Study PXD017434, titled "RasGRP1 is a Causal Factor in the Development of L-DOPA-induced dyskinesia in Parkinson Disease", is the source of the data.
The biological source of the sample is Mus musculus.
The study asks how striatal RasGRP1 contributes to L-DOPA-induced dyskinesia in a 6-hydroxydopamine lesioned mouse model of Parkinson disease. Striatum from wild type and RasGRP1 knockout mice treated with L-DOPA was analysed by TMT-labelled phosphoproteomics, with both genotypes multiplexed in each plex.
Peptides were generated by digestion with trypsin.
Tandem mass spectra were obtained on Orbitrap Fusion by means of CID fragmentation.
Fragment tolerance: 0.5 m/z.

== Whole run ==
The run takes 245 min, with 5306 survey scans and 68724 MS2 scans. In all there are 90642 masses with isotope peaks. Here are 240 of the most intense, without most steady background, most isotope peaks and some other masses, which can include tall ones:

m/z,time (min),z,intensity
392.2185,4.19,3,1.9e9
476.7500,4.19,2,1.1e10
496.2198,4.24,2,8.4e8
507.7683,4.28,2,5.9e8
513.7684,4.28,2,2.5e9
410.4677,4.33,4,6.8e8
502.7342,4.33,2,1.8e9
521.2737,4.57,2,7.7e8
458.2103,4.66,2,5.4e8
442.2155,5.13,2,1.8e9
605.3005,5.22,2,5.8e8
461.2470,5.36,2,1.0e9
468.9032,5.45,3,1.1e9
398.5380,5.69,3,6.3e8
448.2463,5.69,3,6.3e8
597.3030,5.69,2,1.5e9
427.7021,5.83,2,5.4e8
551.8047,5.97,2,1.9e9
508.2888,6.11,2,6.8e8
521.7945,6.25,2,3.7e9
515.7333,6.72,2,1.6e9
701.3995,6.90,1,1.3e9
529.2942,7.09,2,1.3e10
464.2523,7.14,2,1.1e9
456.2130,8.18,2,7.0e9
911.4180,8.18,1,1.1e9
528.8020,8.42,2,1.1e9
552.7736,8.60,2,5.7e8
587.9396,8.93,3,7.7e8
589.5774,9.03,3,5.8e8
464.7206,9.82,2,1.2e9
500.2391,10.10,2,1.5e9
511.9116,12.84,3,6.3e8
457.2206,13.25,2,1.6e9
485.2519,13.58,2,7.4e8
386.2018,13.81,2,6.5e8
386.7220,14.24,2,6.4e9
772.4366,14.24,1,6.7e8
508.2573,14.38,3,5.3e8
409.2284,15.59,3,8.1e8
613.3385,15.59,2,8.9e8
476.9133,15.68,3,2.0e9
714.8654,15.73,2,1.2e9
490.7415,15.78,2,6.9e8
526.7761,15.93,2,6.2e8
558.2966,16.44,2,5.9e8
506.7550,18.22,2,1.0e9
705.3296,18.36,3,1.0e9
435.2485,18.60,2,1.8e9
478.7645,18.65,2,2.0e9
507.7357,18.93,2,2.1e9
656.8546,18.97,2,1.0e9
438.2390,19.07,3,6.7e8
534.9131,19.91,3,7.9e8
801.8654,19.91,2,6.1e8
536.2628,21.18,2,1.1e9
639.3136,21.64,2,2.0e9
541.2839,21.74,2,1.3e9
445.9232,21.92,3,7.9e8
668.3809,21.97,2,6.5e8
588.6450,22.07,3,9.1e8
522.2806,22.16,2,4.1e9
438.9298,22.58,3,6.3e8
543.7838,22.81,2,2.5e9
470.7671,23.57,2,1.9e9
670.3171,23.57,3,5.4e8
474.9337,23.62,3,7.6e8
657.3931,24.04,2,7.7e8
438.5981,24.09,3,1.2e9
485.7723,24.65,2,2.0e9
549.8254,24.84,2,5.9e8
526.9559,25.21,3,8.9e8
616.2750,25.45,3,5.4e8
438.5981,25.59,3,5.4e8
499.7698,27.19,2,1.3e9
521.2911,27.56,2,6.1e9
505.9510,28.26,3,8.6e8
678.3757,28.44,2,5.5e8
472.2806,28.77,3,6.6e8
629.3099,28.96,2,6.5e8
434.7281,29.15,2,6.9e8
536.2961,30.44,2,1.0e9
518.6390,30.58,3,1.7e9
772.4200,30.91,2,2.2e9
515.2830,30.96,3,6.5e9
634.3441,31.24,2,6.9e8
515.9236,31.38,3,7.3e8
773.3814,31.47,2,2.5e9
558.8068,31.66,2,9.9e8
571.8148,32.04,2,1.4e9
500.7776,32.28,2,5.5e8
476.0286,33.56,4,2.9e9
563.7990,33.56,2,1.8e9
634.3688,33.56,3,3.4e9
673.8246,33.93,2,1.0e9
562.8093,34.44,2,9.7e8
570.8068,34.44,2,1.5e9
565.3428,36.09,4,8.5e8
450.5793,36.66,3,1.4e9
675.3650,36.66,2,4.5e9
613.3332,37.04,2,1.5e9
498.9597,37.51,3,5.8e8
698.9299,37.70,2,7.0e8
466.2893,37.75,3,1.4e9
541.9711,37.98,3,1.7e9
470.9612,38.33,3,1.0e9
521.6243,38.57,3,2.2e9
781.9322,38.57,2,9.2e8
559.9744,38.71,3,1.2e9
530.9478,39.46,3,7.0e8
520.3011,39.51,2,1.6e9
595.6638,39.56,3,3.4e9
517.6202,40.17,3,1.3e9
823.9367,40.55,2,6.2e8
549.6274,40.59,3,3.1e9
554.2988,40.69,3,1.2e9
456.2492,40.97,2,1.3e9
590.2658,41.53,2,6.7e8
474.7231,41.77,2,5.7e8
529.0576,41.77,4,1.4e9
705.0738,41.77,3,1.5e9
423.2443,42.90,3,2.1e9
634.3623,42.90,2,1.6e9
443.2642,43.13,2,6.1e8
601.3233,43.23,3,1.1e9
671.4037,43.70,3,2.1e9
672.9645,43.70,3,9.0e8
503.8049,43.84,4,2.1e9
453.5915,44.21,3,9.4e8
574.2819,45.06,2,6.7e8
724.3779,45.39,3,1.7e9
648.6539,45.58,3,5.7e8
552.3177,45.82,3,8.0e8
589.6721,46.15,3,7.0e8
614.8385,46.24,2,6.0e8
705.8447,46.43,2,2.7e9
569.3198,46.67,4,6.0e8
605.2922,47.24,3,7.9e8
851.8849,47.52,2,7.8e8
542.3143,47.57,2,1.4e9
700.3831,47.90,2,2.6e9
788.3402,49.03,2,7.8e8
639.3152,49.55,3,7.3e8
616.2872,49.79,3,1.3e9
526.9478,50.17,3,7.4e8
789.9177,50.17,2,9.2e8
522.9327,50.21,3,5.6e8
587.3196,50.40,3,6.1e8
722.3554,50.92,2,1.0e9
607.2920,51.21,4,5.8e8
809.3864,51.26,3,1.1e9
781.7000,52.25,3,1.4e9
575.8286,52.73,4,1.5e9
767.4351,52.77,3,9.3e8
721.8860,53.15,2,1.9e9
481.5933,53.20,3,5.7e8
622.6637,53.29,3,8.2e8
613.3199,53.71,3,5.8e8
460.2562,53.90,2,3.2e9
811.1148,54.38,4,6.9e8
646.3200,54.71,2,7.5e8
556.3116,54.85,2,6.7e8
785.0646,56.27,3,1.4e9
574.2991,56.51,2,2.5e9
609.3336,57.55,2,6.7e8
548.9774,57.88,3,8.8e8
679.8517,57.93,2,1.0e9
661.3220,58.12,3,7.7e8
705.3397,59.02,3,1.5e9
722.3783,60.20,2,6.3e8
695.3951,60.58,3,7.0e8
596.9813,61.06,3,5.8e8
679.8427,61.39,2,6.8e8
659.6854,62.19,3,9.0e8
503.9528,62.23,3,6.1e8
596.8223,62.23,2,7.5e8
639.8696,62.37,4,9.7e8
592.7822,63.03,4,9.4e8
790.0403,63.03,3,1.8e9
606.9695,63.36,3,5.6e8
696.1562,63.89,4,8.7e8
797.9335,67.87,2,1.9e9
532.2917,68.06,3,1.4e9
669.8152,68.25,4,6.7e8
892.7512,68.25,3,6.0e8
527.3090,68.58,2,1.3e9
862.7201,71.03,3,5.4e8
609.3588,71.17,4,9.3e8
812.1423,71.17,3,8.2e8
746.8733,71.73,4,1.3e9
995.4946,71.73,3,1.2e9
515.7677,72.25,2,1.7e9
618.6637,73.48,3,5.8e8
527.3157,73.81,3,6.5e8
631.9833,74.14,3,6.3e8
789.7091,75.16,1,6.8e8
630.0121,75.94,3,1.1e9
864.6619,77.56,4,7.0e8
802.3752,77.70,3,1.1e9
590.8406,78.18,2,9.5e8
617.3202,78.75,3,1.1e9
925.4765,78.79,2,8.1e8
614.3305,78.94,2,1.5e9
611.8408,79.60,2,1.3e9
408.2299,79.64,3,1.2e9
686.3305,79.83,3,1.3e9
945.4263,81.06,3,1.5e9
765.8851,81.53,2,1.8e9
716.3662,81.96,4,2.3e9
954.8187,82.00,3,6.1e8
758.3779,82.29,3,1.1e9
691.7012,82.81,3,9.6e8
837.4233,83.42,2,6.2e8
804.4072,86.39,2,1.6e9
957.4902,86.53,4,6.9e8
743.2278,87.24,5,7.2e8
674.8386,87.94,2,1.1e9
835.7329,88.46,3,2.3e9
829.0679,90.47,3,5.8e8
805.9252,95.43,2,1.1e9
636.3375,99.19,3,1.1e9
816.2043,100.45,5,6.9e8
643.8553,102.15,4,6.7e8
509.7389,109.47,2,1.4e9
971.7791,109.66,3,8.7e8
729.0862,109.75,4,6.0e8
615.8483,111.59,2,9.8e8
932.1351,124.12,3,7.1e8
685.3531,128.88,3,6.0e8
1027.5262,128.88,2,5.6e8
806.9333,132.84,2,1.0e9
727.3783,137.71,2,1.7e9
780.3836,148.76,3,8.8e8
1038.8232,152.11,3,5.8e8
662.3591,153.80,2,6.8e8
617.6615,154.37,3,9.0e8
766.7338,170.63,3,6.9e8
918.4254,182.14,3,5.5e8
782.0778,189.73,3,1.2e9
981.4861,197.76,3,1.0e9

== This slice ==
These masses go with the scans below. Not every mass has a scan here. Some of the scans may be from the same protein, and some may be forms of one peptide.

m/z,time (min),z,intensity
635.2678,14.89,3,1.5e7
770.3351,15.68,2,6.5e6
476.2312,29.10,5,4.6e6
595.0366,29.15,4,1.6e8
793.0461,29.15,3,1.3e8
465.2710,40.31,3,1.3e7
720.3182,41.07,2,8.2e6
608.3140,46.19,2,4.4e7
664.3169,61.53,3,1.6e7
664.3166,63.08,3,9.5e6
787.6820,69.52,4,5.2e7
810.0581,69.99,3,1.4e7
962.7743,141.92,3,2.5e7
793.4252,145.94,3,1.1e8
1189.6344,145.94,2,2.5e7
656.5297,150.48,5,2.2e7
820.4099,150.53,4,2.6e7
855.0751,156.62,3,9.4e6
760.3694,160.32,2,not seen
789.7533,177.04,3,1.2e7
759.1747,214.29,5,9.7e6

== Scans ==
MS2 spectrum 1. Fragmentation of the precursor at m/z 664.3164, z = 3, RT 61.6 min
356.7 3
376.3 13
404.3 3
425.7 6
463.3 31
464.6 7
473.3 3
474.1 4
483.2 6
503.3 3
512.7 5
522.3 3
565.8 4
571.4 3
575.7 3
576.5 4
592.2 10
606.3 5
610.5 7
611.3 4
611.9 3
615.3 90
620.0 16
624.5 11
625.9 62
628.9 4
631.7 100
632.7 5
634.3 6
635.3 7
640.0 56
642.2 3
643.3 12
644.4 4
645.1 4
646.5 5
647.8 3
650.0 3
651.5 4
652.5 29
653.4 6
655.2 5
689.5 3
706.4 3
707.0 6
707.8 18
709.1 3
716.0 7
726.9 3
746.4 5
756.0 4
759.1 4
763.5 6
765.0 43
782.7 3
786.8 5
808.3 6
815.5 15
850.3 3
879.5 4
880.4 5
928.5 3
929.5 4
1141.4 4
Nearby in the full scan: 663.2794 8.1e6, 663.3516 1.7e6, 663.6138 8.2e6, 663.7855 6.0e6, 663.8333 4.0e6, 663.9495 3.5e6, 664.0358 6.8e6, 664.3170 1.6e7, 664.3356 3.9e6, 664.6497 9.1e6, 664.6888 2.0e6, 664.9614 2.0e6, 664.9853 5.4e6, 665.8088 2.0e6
Peak identities: 376.3 is y(1) +K[+229.1629] | 463.3 is y(2) +S | 592.2 is y(3) +E | 706.4 is y(4) +N | 763.5 is y(5) +G | 850.3 is y(6) +S | 404.3 is b(2) +[+229.1629]-SS | 1141.4 is b(9) | 765.0 is b(13)(2+) | 815.5 is b(7)-H3PO4 | 928.5 is b(8)-H3PO4 | 522.3 is b(9)-H3PO4(2+) | 473.3 is a(3) | 631.7 is precursor-H3PO4(3+)
Top hit: [+229.1629]-SSPSTGS[+79.9663]LDSGNESK[+229.1629], 35%; [+229.1629]-SSPST[+79.9663]GSLDSGNESK[+229.1629], 20%; [+229.1629]-SSPS[+79.9663]TGSLDSGNESK[+229.1629], 20%; [+229.1629]-SS[+79.9663]PSTGSLDSGNESK[+229.1629], 20%
The doubt is over which residue is modified.

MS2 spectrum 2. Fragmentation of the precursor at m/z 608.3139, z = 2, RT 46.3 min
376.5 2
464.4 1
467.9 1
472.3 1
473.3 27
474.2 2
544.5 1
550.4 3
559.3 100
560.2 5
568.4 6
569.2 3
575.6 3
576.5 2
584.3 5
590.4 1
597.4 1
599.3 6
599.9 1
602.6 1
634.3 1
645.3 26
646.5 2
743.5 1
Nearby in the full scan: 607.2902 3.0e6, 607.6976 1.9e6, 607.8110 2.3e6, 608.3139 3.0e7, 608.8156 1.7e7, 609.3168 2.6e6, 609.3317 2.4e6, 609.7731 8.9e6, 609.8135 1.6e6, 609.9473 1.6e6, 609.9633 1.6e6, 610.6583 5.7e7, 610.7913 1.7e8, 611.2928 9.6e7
Peak identities: 473.3 is y(2) +PK[+229.1629] | 645.3 is b(5)-H3PO4 | 559.3 is precursor-H3PO4(2+) | 474.2 is y(2)+i
Top hit: [+229.1629]-SMGAS[+79.9663]PK[+229.1629], 70%; [+229.1629]-S[+79.9663]MGASPK[+229.1629], 25%
The doubt is over which residue is modified.

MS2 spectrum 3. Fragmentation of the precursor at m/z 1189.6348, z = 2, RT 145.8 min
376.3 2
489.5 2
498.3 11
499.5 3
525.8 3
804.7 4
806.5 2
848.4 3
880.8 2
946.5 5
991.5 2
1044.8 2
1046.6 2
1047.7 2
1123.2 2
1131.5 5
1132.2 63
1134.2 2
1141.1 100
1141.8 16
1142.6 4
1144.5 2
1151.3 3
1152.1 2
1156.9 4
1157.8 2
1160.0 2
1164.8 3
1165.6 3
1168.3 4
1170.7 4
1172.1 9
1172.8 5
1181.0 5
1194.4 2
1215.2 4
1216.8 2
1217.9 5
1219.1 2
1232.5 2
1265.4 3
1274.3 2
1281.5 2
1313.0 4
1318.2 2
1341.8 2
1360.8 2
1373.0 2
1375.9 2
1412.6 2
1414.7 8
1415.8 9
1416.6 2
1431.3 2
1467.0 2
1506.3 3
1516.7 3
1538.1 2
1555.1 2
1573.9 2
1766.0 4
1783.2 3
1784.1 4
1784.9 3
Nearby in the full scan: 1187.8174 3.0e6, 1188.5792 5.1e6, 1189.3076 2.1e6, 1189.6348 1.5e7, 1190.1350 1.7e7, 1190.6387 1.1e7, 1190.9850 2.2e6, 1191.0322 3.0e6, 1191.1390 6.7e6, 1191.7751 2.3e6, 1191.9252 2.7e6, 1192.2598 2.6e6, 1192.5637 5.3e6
Peak identities: 376.3 is y(1) +K[+229.1629] | 489.5 is y(2) +L | 804.7 is y(5) +TTL | 1783.2 is y(15) | 806.5 is b(5) | 1766.0 is y(15)-NH3 | 498.3 is b(3)-H3PO4 | 946.5 is b(7)-H2O | 1144.5 is b(9)-H2O | 1360.8 is a(11) | 1141.1 is precursor-H3PO4(2+) | 499.5 is b(3)-H3PO4+i | 1784.1 is y(15)+i
Top hit: [+229.1629]-QAS[+79.9663]PLGTPTPEADTTLLK[+229.1629], 85%

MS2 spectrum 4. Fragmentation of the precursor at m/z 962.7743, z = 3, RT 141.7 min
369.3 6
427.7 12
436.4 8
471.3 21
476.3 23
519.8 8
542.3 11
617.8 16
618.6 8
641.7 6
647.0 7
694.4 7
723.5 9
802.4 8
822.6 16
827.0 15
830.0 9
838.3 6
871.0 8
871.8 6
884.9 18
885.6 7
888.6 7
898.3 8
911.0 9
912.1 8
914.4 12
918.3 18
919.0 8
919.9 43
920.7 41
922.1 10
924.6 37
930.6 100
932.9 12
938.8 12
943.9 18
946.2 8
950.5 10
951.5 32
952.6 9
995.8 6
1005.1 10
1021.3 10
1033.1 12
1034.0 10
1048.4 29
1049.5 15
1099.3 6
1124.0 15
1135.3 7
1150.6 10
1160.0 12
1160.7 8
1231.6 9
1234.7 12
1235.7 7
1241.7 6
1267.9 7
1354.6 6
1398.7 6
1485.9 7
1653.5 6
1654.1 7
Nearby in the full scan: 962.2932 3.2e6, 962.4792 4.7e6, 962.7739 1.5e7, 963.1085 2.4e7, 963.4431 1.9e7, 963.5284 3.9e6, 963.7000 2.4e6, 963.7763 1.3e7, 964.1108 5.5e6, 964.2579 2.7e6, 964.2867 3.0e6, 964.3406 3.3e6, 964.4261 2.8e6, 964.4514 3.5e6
Peak identities: 471.3 is y(5) | 822.6 is y(8) +PSS[+79.9663] | 951.5 is y(9) +E | 1048.4 is y(10) +P | 827.0 is y(16)(2+) | 924.6 is y(18)(2+) +PV | 436.4 is b(6)(2+) | 1234.7 is b(9) +S[+79.9663]PV | 884.9 is b(14)(2+) | 950.5 is y(10)-H3PO4 | 871.0 is b(15)-H3PO4(2+) | 911.0 is b(15)-H2O(2+) | 1160.0 is b(20)-H3PO4(2+) | 617.8 is b(9)(2+) or b(10)-H3PO4(2+) | 919.9 is b(15)(2+) or b(16)-H3PO4(2+) | 930.6 is precursor-H3PO4(3+) | 952.6 is y(9)+i | 1049.5 is y(10)+i | 1235.7 is b(9)+i
Top hit: [+229.1629]-SRSPVDS[+79.9663]PVPASMFAPEPSS[+79.9663]PGAAR, 45%; [+229.1629]-SRS[+79.9663]PVDSPVPASMFAPEPSS[+79.9663]PGAAR, 25%; [+229.1629]-SRSPVDS[+79.9663]PVPASMFAPEPS[+79.9663]SPGAAR, 10%; [+229.1629]-SRS[+79.9663]PVDSPVPASMFAPEPS[+79.9663]SPGAAR, 5%
The doubt is over which residue is modified.

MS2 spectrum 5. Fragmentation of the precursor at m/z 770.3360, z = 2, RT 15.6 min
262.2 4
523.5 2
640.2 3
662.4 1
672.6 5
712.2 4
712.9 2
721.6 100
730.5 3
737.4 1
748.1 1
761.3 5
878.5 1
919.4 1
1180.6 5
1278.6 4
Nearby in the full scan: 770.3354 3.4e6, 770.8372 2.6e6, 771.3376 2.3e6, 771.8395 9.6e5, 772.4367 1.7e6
Peak identities: 262.2 is y(2) +SR | 662.4 is y(6) | 878.5 is b(6) | 1278.6 is b(10) | 523.5 is b(3)-H3PO4 | 1180.6 is b(10)-H3PO4 | 721.6 is precursor-H3PO4(2+) | 761.3 is precursor-H2O(2+)
Top hit: [+229.1629]-SHS[+79.9663]AGEVGEDSR, 55%; [+229.1629]-S[+79.9663]HSAGEVGEDSR, 35%
The doubt is over which residue is modified.

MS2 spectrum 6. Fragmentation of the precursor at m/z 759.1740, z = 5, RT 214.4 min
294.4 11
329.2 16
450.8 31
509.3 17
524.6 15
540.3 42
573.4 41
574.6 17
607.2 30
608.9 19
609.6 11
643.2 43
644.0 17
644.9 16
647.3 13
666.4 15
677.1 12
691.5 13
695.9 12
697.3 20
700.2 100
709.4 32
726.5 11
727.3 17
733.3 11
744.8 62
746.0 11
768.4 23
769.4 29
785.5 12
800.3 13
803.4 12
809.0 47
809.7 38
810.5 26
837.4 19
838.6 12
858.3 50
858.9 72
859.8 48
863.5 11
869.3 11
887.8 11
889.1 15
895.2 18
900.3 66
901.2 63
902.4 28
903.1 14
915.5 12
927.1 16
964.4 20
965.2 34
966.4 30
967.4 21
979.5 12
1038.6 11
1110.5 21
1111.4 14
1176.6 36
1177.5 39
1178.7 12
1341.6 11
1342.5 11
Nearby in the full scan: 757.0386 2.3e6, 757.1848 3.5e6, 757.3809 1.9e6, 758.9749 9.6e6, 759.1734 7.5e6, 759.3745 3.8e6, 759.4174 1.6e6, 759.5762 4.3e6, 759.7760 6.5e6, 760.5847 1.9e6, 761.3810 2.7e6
Peak identities: -
Top hit: unassigned

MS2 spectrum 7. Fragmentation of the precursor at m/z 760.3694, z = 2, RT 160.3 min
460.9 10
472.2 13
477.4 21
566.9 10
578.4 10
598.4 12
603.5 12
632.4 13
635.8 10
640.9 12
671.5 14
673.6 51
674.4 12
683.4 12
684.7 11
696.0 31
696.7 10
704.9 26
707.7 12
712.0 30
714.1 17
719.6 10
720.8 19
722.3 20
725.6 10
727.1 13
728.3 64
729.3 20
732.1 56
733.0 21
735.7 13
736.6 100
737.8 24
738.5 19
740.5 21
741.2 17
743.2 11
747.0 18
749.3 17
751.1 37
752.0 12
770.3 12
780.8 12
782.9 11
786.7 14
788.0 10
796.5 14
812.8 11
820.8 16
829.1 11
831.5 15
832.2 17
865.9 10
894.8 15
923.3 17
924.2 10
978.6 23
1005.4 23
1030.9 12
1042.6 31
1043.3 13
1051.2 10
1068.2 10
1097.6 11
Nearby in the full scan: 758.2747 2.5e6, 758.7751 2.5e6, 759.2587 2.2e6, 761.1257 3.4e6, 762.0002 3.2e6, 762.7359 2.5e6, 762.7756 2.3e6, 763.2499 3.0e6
Peak identities: -
Top hit: no confident match

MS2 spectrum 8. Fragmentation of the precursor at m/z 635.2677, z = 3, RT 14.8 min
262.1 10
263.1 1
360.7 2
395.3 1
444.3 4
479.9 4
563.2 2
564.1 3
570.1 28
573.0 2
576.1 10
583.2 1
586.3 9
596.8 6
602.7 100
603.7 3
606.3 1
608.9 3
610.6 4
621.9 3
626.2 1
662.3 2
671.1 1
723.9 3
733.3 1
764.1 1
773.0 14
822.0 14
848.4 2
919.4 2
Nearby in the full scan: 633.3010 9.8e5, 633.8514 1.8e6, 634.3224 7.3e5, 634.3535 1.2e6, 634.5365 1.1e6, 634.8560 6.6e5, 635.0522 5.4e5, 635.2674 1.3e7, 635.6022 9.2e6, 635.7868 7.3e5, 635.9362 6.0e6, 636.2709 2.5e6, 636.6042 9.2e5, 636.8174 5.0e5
Peak identities: 262.1 is y(2) +SR | 848.4 is y(8) | 919.4 is y(9) +A | 621.9 is b(8)(2+) | 822.0 is b(12)(2+) | 444.3 is b(5)-H3PO4(2+) | 479.9 is b(6)-H3PO4(2+) | 773.0 is b(12)-H3PO4(2+) | 602.7 is precursor-H3PO4(3+)
Top hit: [+229.1629]-QRS[+79.9663]HS[+79.9663]AGEVGEDSR, 99%

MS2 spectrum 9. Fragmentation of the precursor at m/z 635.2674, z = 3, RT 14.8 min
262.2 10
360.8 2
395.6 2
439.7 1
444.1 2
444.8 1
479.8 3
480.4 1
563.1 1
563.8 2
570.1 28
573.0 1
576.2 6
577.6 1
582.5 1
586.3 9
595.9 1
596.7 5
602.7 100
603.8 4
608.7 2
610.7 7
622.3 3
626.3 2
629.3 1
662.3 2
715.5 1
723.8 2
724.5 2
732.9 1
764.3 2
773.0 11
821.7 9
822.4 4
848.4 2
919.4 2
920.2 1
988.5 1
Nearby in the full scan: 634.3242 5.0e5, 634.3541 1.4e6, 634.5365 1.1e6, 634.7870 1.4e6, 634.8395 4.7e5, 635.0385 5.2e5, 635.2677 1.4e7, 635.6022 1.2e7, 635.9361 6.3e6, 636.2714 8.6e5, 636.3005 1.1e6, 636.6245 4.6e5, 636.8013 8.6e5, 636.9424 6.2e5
Peak identities: 262.2 is y(2) +SR | 764.3 is b(11)(2+) | 821.7 is b(12)(2+) +D | 988.5 is y(10)-H3PO4 | 360.8 is b(4)-H3PO4(2+) | 479.8 is b(6)-H3PO4(2+) | 622.3 is b(9)-H3PO4(2+) | 773.0 is b(12)-H3PO4(2+) | 602.7 is precursor-H3PO4(3+)
Top hit: [+229.1629]-QRS[+79.9663]HS[+79.9663]AGEVGEDSR, 99%

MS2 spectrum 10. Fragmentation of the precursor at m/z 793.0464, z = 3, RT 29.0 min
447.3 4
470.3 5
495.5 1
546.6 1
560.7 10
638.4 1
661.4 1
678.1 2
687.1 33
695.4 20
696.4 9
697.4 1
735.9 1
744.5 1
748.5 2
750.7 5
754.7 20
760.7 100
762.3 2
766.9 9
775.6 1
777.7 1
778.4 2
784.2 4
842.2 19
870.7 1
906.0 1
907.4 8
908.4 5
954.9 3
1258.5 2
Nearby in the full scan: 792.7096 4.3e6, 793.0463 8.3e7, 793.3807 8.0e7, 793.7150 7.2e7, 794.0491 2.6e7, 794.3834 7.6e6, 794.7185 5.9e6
Peak identities: 470.3 is y(4) | 638.4 is y(6) +PA | 695.4 is y(7) +G | 907.4 is y(9) +PD | 1258.5 is y(12) +PSS[+79.9663] | 447.3 is b(7)(2+) | 560.7 is b(9)(2+) +PE | 784.2 is b(13)(2+) | 842.2 is b(14)(2+) +D | 954.9 is b(17)(2+) +GPA | 687.1 is b(12)-H3PO4(2+) | 760.7 is precursor-H3PO4(3+) | 696.4 is y(7)+i | 908.4 is y(9)+i
Top hit: [+229.1629]-GHAGGQRPEPSS[+79.9663]PDGPAPPTR, 80%; [+229.1629]-GHAGGQRPEPS[+79.9663]SPDGPAPPTR, 5%
The doubt is over which residue is modified.

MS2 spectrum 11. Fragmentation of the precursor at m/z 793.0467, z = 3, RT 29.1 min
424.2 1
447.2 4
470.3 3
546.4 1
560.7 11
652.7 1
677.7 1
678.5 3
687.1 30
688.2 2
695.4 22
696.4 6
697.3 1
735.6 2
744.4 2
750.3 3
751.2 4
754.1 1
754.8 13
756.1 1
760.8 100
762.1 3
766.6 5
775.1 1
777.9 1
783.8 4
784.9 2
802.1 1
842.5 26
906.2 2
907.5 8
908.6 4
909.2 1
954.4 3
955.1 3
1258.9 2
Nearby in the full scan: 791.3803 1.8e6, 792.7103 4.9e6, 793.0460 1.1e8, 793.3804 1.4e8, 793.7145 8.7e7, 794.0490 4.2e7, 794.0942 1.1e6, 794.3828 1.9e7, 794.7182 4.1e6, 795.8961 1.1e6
Peak identities: 470.3 is y(4) | 695.4 is y(7) +GPA | 907.5 is y(9) +PD | 447.2 is b(7)(2+) | 560.7 is b(9)(2+) +PE | 678.5 is y(7)-NH3 | 687.1 is b(12)-H3PO4(2+) | 760.8 is precursor-H3PO4(3+) | 696.4 is y(7)+i | 908.6 is y(9)+i
Top hit: [+229.1629]-GHAGGQRPEPSS[+79.9663]PDGPAPPTR, 85%

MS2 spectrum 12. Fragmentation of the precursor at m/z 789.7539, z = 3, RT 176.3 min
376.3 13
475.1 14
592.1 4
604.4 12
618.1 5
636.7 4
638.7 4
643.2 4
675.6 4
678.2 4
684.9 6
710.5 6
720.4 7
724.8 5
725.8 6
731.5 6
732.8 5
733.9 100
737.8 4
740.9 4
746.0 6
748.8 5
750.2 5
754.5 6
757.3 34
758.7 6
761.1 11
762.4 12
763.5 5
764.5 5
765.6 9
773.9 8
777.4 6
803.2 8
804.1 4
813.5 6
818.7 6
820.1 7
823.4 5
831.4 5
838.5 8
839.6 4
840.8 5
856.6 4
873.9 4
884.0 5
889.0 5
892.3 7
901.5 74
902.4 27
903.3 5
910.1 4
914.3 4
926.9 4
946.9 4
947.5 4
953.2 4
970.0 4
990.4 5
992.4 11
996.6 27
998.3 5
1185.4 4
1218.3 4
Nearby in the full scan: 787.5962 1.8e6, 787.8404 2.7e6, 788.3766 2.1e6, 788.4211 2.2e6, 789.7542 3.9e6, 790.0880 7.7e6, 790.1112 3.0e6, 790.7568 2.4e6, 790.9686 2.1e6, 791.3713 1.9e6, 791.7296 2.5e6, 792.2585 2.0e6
Peak identities: 376.3 is y(1) +K[+229.1629] | 604.4 is y(3) +EV | 762.4 is y(5) +SA | 733.9 is y(11)(2+) | 731.5 is b(5) | 901.5 is b(7) +GI | 996.6 is b(17)(2+) | 684.9 is y(11)-H3PO4(2+) | 754.5 is b(13)-H3PO4(2+) | 757.3 is precursor-H3PO4(3+) | 763.5 is y(5)+i | 902.4 is b(7)+i
Top hit: [+229.1629]-AETSLGIPS[+79.9663]PTEISAEVK[+229.1629], 60%; [+229.1629]-AETSLGIPSPT[+79.9663]EISAEVK[+229.1629], 35%
The doubt is over which residue is modified.

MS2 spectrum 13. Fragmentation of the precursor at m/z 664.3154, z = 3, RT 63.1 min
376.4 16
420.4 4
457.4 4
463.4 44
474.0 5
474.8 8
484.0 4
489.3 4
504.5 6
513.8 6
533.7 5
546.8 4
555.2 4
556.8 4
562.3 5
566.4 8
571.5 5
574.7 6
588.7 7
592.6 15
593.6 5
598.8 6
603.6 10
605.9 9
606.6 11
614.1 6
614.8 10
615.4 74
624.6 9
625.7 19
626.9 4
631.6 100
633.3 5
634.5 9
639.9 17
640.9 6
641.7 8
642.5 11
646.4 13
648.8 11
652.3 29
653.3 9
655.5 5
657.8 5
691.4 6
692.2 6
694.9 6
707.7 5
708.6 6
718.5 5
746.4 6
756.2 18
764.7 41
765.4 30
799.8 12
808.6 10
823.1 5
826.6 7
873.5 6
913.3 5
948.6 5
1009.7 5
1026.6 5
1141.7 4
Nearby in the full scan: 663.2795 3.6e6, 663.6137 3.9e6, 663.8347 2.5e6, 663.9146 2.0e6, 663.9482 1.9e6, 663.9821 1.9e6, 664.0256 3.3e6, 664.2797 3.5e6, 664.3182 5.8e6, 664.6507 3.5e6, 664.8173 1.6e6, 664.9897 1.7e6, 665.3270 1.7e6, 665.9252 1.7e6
Peak identities: 376.4 is y(1) +K[+229.1629] | 463.4 is y(2) +S | 592.6 is y(3) +E | 826.6 is b(6) | 457.4 is b(7)(2+) +S | 1026.6 is b(8) +L | 513.8 is b(8)(2+) | 1141.7 is b(9) +D | 571.5 is b(9)(2+) | 614.8 is b(10)(2+) +S | 764.7 is b(13)(2+) +GNE | 605.9 is b(10)-H2O(2+) | 634.5 is b(11)-H2O(2+) | 756.2 is b(13)-H2O(2+) | 808.6 is b(14)(2+) or b(6)-H2O | 631.6 is precursor-H3PO4(3+) | 593.6 is y(3)+i
Top hit: [+229.1629]-SS[+79.9663]PSTGSLDSGNESK[+229.1629], 45%; [+229.1629]-SSPST[+79.9663]GSLDSGNESK[+229.1629], 20%; [+229.1629]-SSPS[+79.9663]TGSLDSGNESK[+229.1629], 15%; [+229.1629]-SSPSTGS[+79.9663]LDSGNESK[+229.1629], 10%
The doubt is over which residue is modified.

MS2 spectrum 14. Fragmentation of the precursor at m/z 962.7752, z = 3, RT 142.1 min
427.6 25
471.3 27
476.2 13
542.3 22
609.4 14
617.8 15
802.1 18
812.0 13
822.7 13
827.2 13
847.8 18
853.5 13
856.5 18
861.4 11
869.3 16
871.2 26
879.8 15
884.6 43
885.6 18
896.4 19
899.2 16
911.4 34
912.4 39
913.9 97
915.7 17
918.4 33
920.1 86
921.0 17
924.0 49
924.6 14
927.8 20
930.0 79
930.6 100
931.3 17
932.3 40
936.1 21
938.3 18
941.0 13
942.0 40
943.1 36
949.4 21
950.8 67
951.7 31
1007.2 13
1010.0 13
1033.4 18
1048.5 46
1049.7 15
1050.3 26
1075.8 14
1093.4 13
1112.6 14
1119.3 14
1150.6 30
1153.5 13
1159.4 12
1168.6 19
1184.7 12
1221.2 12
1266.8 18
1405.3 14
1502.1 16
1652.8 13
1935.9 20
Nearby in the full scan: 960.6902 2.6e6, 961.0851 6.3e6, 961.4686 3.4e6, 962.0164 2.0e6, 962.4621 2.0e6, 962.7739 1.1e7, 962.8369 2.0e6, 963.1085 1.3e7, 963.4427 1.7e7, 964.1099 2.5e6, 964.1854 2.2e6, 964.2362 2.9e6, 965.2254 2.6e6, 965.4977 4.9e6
Peak identities: 471.3 is y(5) | 1048.5 is y(10) | 1652.8 is y(16) | 1075.8 is y(21)(2+) | 884.6 is b(14)(2+) | 920.1 is b(15)(2+) +A | 1033.4 is b(17)(2+) +PE | 1168.6 is y(12)-H3PO4 | 542.3 is b(3)-H3PO4 | 871.2 is b(15)-H3PO4(2+) | 1159.4 is b(20)-H3PO4(2+) | 476.2 is b(6)(2+) or y(9)(2+) | 617.8 is b(9)(2+) or b(10)-H3PO4(2+) | 827.2 is y(16)(2+) or y(17)-H3PO4(2+) | 853.5 is b(6)-H3PO4 or y(9)-H3PO4 | 1935.9 is y(19) or b(16) | 930.0 is precursor-H3PO4(3+)
Top hit: [+229.1629]-SRS[+79.9663]PVDSPVPASMFAPEPSS[+79.9663]PGAAR, 40%; [+229.1629]-SRSPVDS[+79.9663]PVPASMFAPEPSS[+79.9663]PGAAR, 15%; [+229.1629]-SRS[+79.9663]PVDSPVPASMFAPEPS[+79.9663]SPGAAR, 15%; [+229.1629]-SRSPVDS[+79.9663]PVPASMFAPEPS[+79.9663]SPGAAR, 5%
The doubt is over which residue is modified.

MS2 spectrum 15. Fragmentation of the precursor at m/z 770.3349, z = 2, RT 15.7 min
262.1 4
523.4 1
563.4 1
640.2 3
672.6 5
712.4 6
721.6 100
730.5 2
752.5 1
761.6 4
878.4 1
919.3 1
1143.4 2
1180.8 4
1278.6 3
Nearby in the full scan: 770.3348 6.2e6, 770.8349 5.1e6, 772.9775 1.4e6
Peak identities: 262.1 is y(2) +SR | 878.4 is b(6) | 1278.6 is b(10) | 523.4 is b(3)-H3PO4 | 1180.8 is b(10)-H3PO4 | 721.6 is precursor-H3PO4(2+) | 761.6 is precursor-H2O(2+)
Top hit: [+229.1629]-S[+79.9663]HSAGEVGEDSR, 70%; [+229.1629]-SHS[+79.9663]AGEVGEDSR, 20%
The doubt is over which residue is modified.

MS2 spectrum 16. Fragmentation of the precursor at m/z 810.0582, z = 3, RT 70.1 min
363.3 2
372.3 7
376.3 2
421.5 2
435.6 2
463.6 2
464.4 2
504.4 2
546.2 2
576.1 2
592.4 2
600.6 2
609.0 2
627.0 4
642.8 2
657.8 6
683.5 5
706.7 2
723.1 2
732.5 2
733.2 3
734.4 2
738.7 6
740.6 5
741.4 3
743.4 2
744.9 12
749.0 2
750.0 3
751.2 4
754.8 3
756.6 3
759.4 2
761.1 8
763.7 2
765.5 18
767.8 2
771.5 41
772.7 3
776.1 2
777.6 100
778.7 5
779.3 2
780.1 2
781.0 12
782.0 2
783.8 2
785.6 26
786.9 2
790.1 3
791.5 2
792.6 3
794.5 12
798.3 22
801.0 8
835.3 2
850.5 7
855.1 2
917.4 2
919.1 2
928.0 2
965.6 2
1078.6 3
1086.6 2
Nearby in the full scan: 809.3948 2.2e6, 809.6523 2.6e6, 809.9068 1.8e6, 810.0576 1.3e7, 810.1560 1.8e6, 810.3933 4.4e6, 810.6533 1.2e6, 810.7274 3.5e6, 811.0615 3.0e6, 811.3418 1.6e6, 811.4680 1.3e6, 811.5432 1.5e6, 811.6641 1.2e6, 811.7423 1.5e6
Peak identities: 376.3 is y(1) +K[+229.1629] | 850.5 is y(6) | 965.6 is y(7) +D | 1078.6 is y(8) +L | 794.5 is y(13)(2+) | 790.1 is b(10)(2+) | 785.6 is y(13)-H2O(2+) | 743.4 is b(3)-H3PO4 | 372.3 is b(3)-H3PO4(2+) | 627.0 is b(8)-H3PO4(2+) | 683.5 is b(9)-H3PO4(2+) | 781.0 is b(10)-H2O(2+) | 777.6 is precursor-H3PO4(3+)
Top hit: [+229.1629]-K[+229.1629]SS[+79.9663]PSTGS[+79.9663]LDSGNESK[+229.1629], 40%; [+229.1629]-K[+229.1629]SS[+79.9663]PST[+79.9663]GSLDSGNESK[+229.1629], 25%; [+229.1629]-K[+229.1629]SS[+79.9663]PS[+79.9663]TGSLDSGNESK[+229.1629], 15%; [+229.1629]-K[+229.1629]S[+79.9663]SPSTGS[+79.9663]LDSGNESK[+229.1629], 5%
The doubt is over which residue is modified.

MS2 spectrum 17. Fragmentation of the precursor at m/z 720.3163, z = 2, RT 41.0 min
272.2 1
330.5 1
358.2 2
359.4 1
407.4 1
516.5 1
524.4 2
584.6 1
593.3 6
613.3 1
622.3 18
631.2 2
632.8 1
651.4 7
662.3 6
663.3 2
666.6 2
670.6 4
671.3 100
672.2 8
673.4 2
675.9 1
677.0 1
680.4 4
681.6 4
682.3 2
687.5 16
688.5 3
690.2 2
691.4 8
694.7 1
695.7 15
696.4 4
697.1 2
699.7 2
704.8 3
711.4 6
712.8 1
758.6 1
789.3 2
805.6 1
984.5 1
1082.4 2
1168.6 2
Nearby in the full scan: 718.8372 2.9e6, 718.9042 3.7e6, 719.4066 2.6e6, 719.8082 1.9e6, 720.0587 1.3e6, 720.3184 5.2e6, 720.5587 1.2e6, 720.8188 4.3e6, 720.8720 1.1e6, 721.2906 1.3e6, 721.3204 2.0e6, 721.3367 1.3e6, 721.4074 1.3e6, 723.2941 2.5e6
Peak identities: 651.4 is y(6) | 1082.4 is y(9) +PS[+79.9663]S[+79.9663] | 358.2 is b(1) +[+229.1629]-Q | 622.3 is b(3) +PS[+79.9663] | 984.5 is y(9)-H3PO4 | 524.4 is b(3)-H3PO4 | 691.4 is b(4)-H3PO4 | 671.3 is precursor-H3PO4(2+) | 711.4 is precursor-H2O(2+)
Top hit: [+229.1629]-QPS[+79.9663]S[+79.9663]PGPQPR, 90%

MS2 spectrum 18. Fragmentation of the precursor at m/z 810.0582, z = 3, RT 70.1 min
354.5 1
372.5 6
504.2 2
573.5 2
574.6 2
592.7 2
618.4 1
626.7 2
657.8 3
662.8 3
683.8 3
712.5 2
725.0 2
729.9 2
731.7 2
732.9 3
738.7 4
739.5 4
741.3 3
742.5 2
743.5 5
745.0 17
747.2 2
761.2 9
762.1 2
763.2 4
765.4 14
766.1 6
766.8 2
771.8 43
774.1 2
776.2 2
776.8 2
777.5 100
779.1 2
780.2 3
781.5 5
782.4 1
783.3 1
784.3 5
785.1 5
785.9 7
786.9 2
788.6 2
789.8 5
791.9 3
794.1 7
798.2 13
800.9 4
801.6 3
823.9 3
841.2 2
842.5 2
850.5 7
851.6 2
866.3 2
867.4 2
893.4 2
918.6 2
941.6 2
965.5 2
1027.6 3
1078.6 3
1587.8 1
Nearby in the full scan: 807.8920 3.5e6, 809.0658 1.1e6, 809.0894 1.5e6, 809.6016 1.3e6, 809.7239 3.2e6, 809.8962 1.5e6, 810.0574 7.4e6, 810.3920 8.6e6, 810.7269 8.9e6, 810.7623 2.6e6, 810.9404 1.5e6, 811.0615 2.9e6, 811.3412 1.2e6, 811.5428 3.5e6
Peak identities: 850.5 is y(6) | 965.5 is y(7) +D | 1078.6 is y(8) +L | 789.8 is b(10)(2+) | 743.5 is b(3)-H3PO4 | 372.5 is b(3)-H3PO4(2+) | 683.8 is b(9)-H3PO4(2+) | 741.3 is b(10)-H3PO4(2+) | 784.3 is b(11)-H3PO4(2+) | 777.5 is precursor-H3PO4(3+) | 851.6 is y(6)+i
Top hit: [+229.1629]-K[+229.1629]SS[+79.9663]PS[+79.9663]TGSLDSGNESK[+229.1629], 50%; [+229.1629]-K[+229.1629]SS[+79.9663]PSTGS[+79.9663]LDSGNESK[+229.1629], 10%; [+229.1629]-K[+229.1629]S[+79.9663]SPS[+79.9663]TGSLDSGNESK[+229.1629], 10%; [+229.1629]-K[+229.1629]SS[+79.9663]PST[+79.9663]GSLDSGNESK[+229.1629], 10%
The doubt is over which residue is modified.

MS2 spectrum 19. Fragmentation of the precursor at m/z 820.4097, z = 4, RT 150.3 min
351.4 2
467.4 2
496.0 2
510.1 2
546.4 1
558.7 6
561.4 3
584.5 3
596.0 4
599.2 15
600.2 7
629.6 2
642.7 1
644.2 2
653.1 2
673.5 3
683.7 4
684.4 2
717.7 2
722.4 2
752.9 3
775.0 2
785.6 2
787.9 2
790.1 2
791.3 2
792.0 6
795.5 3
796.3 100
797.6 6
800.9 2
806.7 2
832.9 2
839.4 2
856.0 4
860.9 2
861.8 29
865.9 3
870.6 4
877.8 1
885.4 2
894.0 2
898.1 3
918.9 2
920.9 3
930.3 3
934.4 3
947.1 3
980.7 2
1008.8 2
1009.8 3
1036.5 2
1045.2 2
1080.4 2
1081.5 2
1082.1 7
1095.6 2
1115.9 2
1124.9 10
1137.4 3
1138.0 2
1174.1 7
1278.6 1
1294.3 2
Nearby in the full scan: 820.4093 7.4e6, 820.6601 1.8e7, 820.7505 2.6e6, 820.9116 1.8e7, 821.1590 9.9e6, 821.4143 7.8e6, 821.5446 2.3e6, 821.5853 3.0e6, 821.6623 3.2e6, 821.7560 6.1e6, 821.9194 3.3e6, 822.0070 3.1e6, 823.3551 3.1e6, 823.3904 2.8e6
Peak identities: 599.2 is y(5) | 558.7 is y(9)(2+) | 584.5 is b(4) | 467.4 is b(7)(2+) +VIH | 596.0 is b(10)(2+) +GEA | 752.9 is b(13)(2+) +QDA | 1082.1 is b(19)(2+) | 885.4 is y(7)-H2O | 673.5 is y(12)-H3PO4(2+) | 1124.9 is y(21)-H3PO4(2+) | 861.8 is b(23)-H3PO4(3+) | 796.3 is precursor-H3PO4(4+) | 600.2 is y(5)+i
Top hit: [+229.1629]-LGIAVIHGEAQDAESDLVDGRHS[+79.9663]PPMVR, 99%

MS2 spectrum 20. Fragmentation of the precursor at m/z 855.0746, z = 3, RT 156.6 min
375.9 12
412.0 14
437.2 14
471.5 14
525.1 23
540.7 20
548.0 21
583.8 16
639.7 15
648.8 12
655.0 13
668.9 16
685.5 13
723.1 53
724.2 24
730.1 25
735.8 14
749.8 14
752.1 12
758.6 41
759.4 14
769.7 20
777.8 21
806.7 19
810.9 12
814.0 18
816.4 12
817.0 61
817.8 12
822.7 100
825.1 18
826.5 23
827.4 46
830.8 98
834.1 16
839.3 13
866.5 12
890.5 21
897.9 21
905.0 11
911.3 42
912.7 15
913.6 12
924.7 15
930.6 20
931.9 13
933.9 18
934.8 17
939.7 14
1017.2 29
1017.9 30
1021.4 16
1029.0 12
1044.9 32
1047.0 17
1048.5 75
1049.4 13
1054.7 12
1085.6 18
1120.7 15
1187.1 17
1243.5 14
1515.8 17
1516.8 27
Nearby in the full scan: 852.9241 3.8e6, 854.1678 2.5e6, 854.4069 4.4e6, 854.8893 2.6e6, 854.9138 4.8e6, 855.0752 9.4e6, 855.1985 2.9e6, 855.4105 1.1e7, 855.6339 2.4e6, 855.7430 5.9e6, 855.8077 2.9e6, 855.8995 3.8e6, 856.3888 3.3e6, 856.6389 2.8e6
Peak identities: 471.5 is y(5) | 412.0 is y(8)(2+) +PSS[+79.9663] | 1048.5 is y(10) +PE | 723.1 is b(12)(2+) | 1515.8 is b(13) +A | 758.6 is b(13)(2+) | 911.3 is b(16)-H2O(2+) or b(7) | 1047.0 is b(18)(2+) or b(19)-H3PO4(2+) | 822.7 is precursor-H3PO4(3+) | 1049.4 is y(10)+i
Top hit: [+229.1629]-SPVDSPVPASMFAPEPSS[+79.9663]PGAAR, 75%; [+229.1629]-SPVDSPVPASMFAPEPS[+79.9663]SPGAAR, 15%
The doubt is over which residue is modified.

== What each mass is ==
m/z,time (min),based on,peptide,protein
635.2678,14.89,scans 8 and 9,[+229.1629]-QRS[+79.9663]HS[+79.9663]AGEVGEDSR,Hecw2
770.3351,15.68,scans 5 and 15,[+229.1629]-S[+79.9663]HSAGEVGEDSR (site uncertain),Hecw2
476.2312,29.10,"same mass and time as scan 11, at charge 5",[+229.1629]-GHAGGQRPEPSS[+79.9663]PDGPAPPTR,Rem2
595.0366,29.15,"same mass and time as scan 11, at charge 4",[+229.1629]-GHAGGQRPEPSS[+79.9663]PDGPAPPTR,Rem2
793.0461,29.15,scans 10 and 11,[+229.1629]-GHAGGQRPEPSS[+79.9663]PDGPAPPTR,Rem2
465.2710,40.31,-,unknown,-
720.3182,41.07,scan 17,[+229.1629]-QPS[+79.9663]S[+79.9663]PGPQPR,Snta1
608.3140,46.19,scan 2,[+229.1629]-SMGAS[+79.9663]PK[+229.1629] (site uncertain),Hecw2
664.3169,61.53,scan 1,[+229.1629]-SSPSTGS[+79.9663]LDSGNESK[+229.1629] (site uncertain),Acap2
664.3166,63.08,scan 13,[+229.1629]-SS[+79.9663]PSTGSLDSGNESK[+229.1629] (site uncertain),Acap2
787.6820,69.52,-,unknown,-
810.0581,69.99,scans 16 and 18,[+229.1629]-K[+229.1629]SS[+79.9663]PS[+79.9663]TGSLDSGNESK[+229.1629] (only a guess),"Acap2, if the peptide is right"
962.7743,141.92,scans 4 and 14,[+229.1629]-SRSPVDS[+79.9663]PVPASMFAPEPSS[+79.9663]PGAAR (site uncertain),Gtpbp1
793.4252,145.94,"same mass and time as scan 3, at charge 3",[+229.1629]-QAS[+79.9663]PLGTPTPEADTTLLK[+229.1629],Rem2
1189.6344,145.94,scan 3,[+229.1629]-QAS[+79.9663]PLGTPTPEADTTLLK[+229.1629],Rem2
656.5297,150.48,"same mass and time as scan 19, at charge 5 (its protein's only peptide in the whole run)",[+229.1629]-LGIAVIHGEAQDAESDLVDGRHS[+79.9663]PPMVR,Prpsap2 (rests on one peptide)
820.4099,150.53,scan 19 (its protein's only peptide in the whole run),[+229.1629]-LGIAVIHGEAQDAESDLVDGRHS[+79.9663]PPMVR,Prpsap2 (rests on one peptide)
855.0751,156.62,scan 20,[+229.1629]-SPVDSPVPASMFAPEPSS[+79.9663]PGAAR (site uncertain),Gtpbp1
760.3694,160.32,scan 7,unknown,-
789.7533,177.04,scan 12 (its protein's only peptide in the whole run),[+229.1629]-AETSLGIPS[+79.9663]PTEISAEVK[+229.1629] (site uncertain),Fam114a2 (rests on one peptide)
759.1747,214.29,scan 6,unknown,-

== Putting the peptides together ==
- Scans 1, 13 and 16: 2 peptides of Arf-GAP with coiled-coil, ANK repeat and PH domain-containing protein 2 (Acap2, Q6ZQK5). These scans cover residues 377-392 of its 770 residues. Scan 18 may belong here too.
- Scans 2, 5, 8, 9 and 15: 3 peptides of E3 ubiquitin-protein ligase HECW2 (Hecw2, Q6I6G8). These scans cover residues 439-445 and 1044-1057 of its 1578 residues.
- Scans 3, 10 and 11: 2 peptides of GTP-binding protein REM 2 (Rem2, Q8VEL9). These scans cover residues 25-42 and 285-305 of its 341 residues.
- Scans 4 and 20: 2 peptides of GTP-binding protein 1 (Gtpbp1, O08582). These scans cover residues 6-30 of its 668 residues. Scan 14 may belong here too.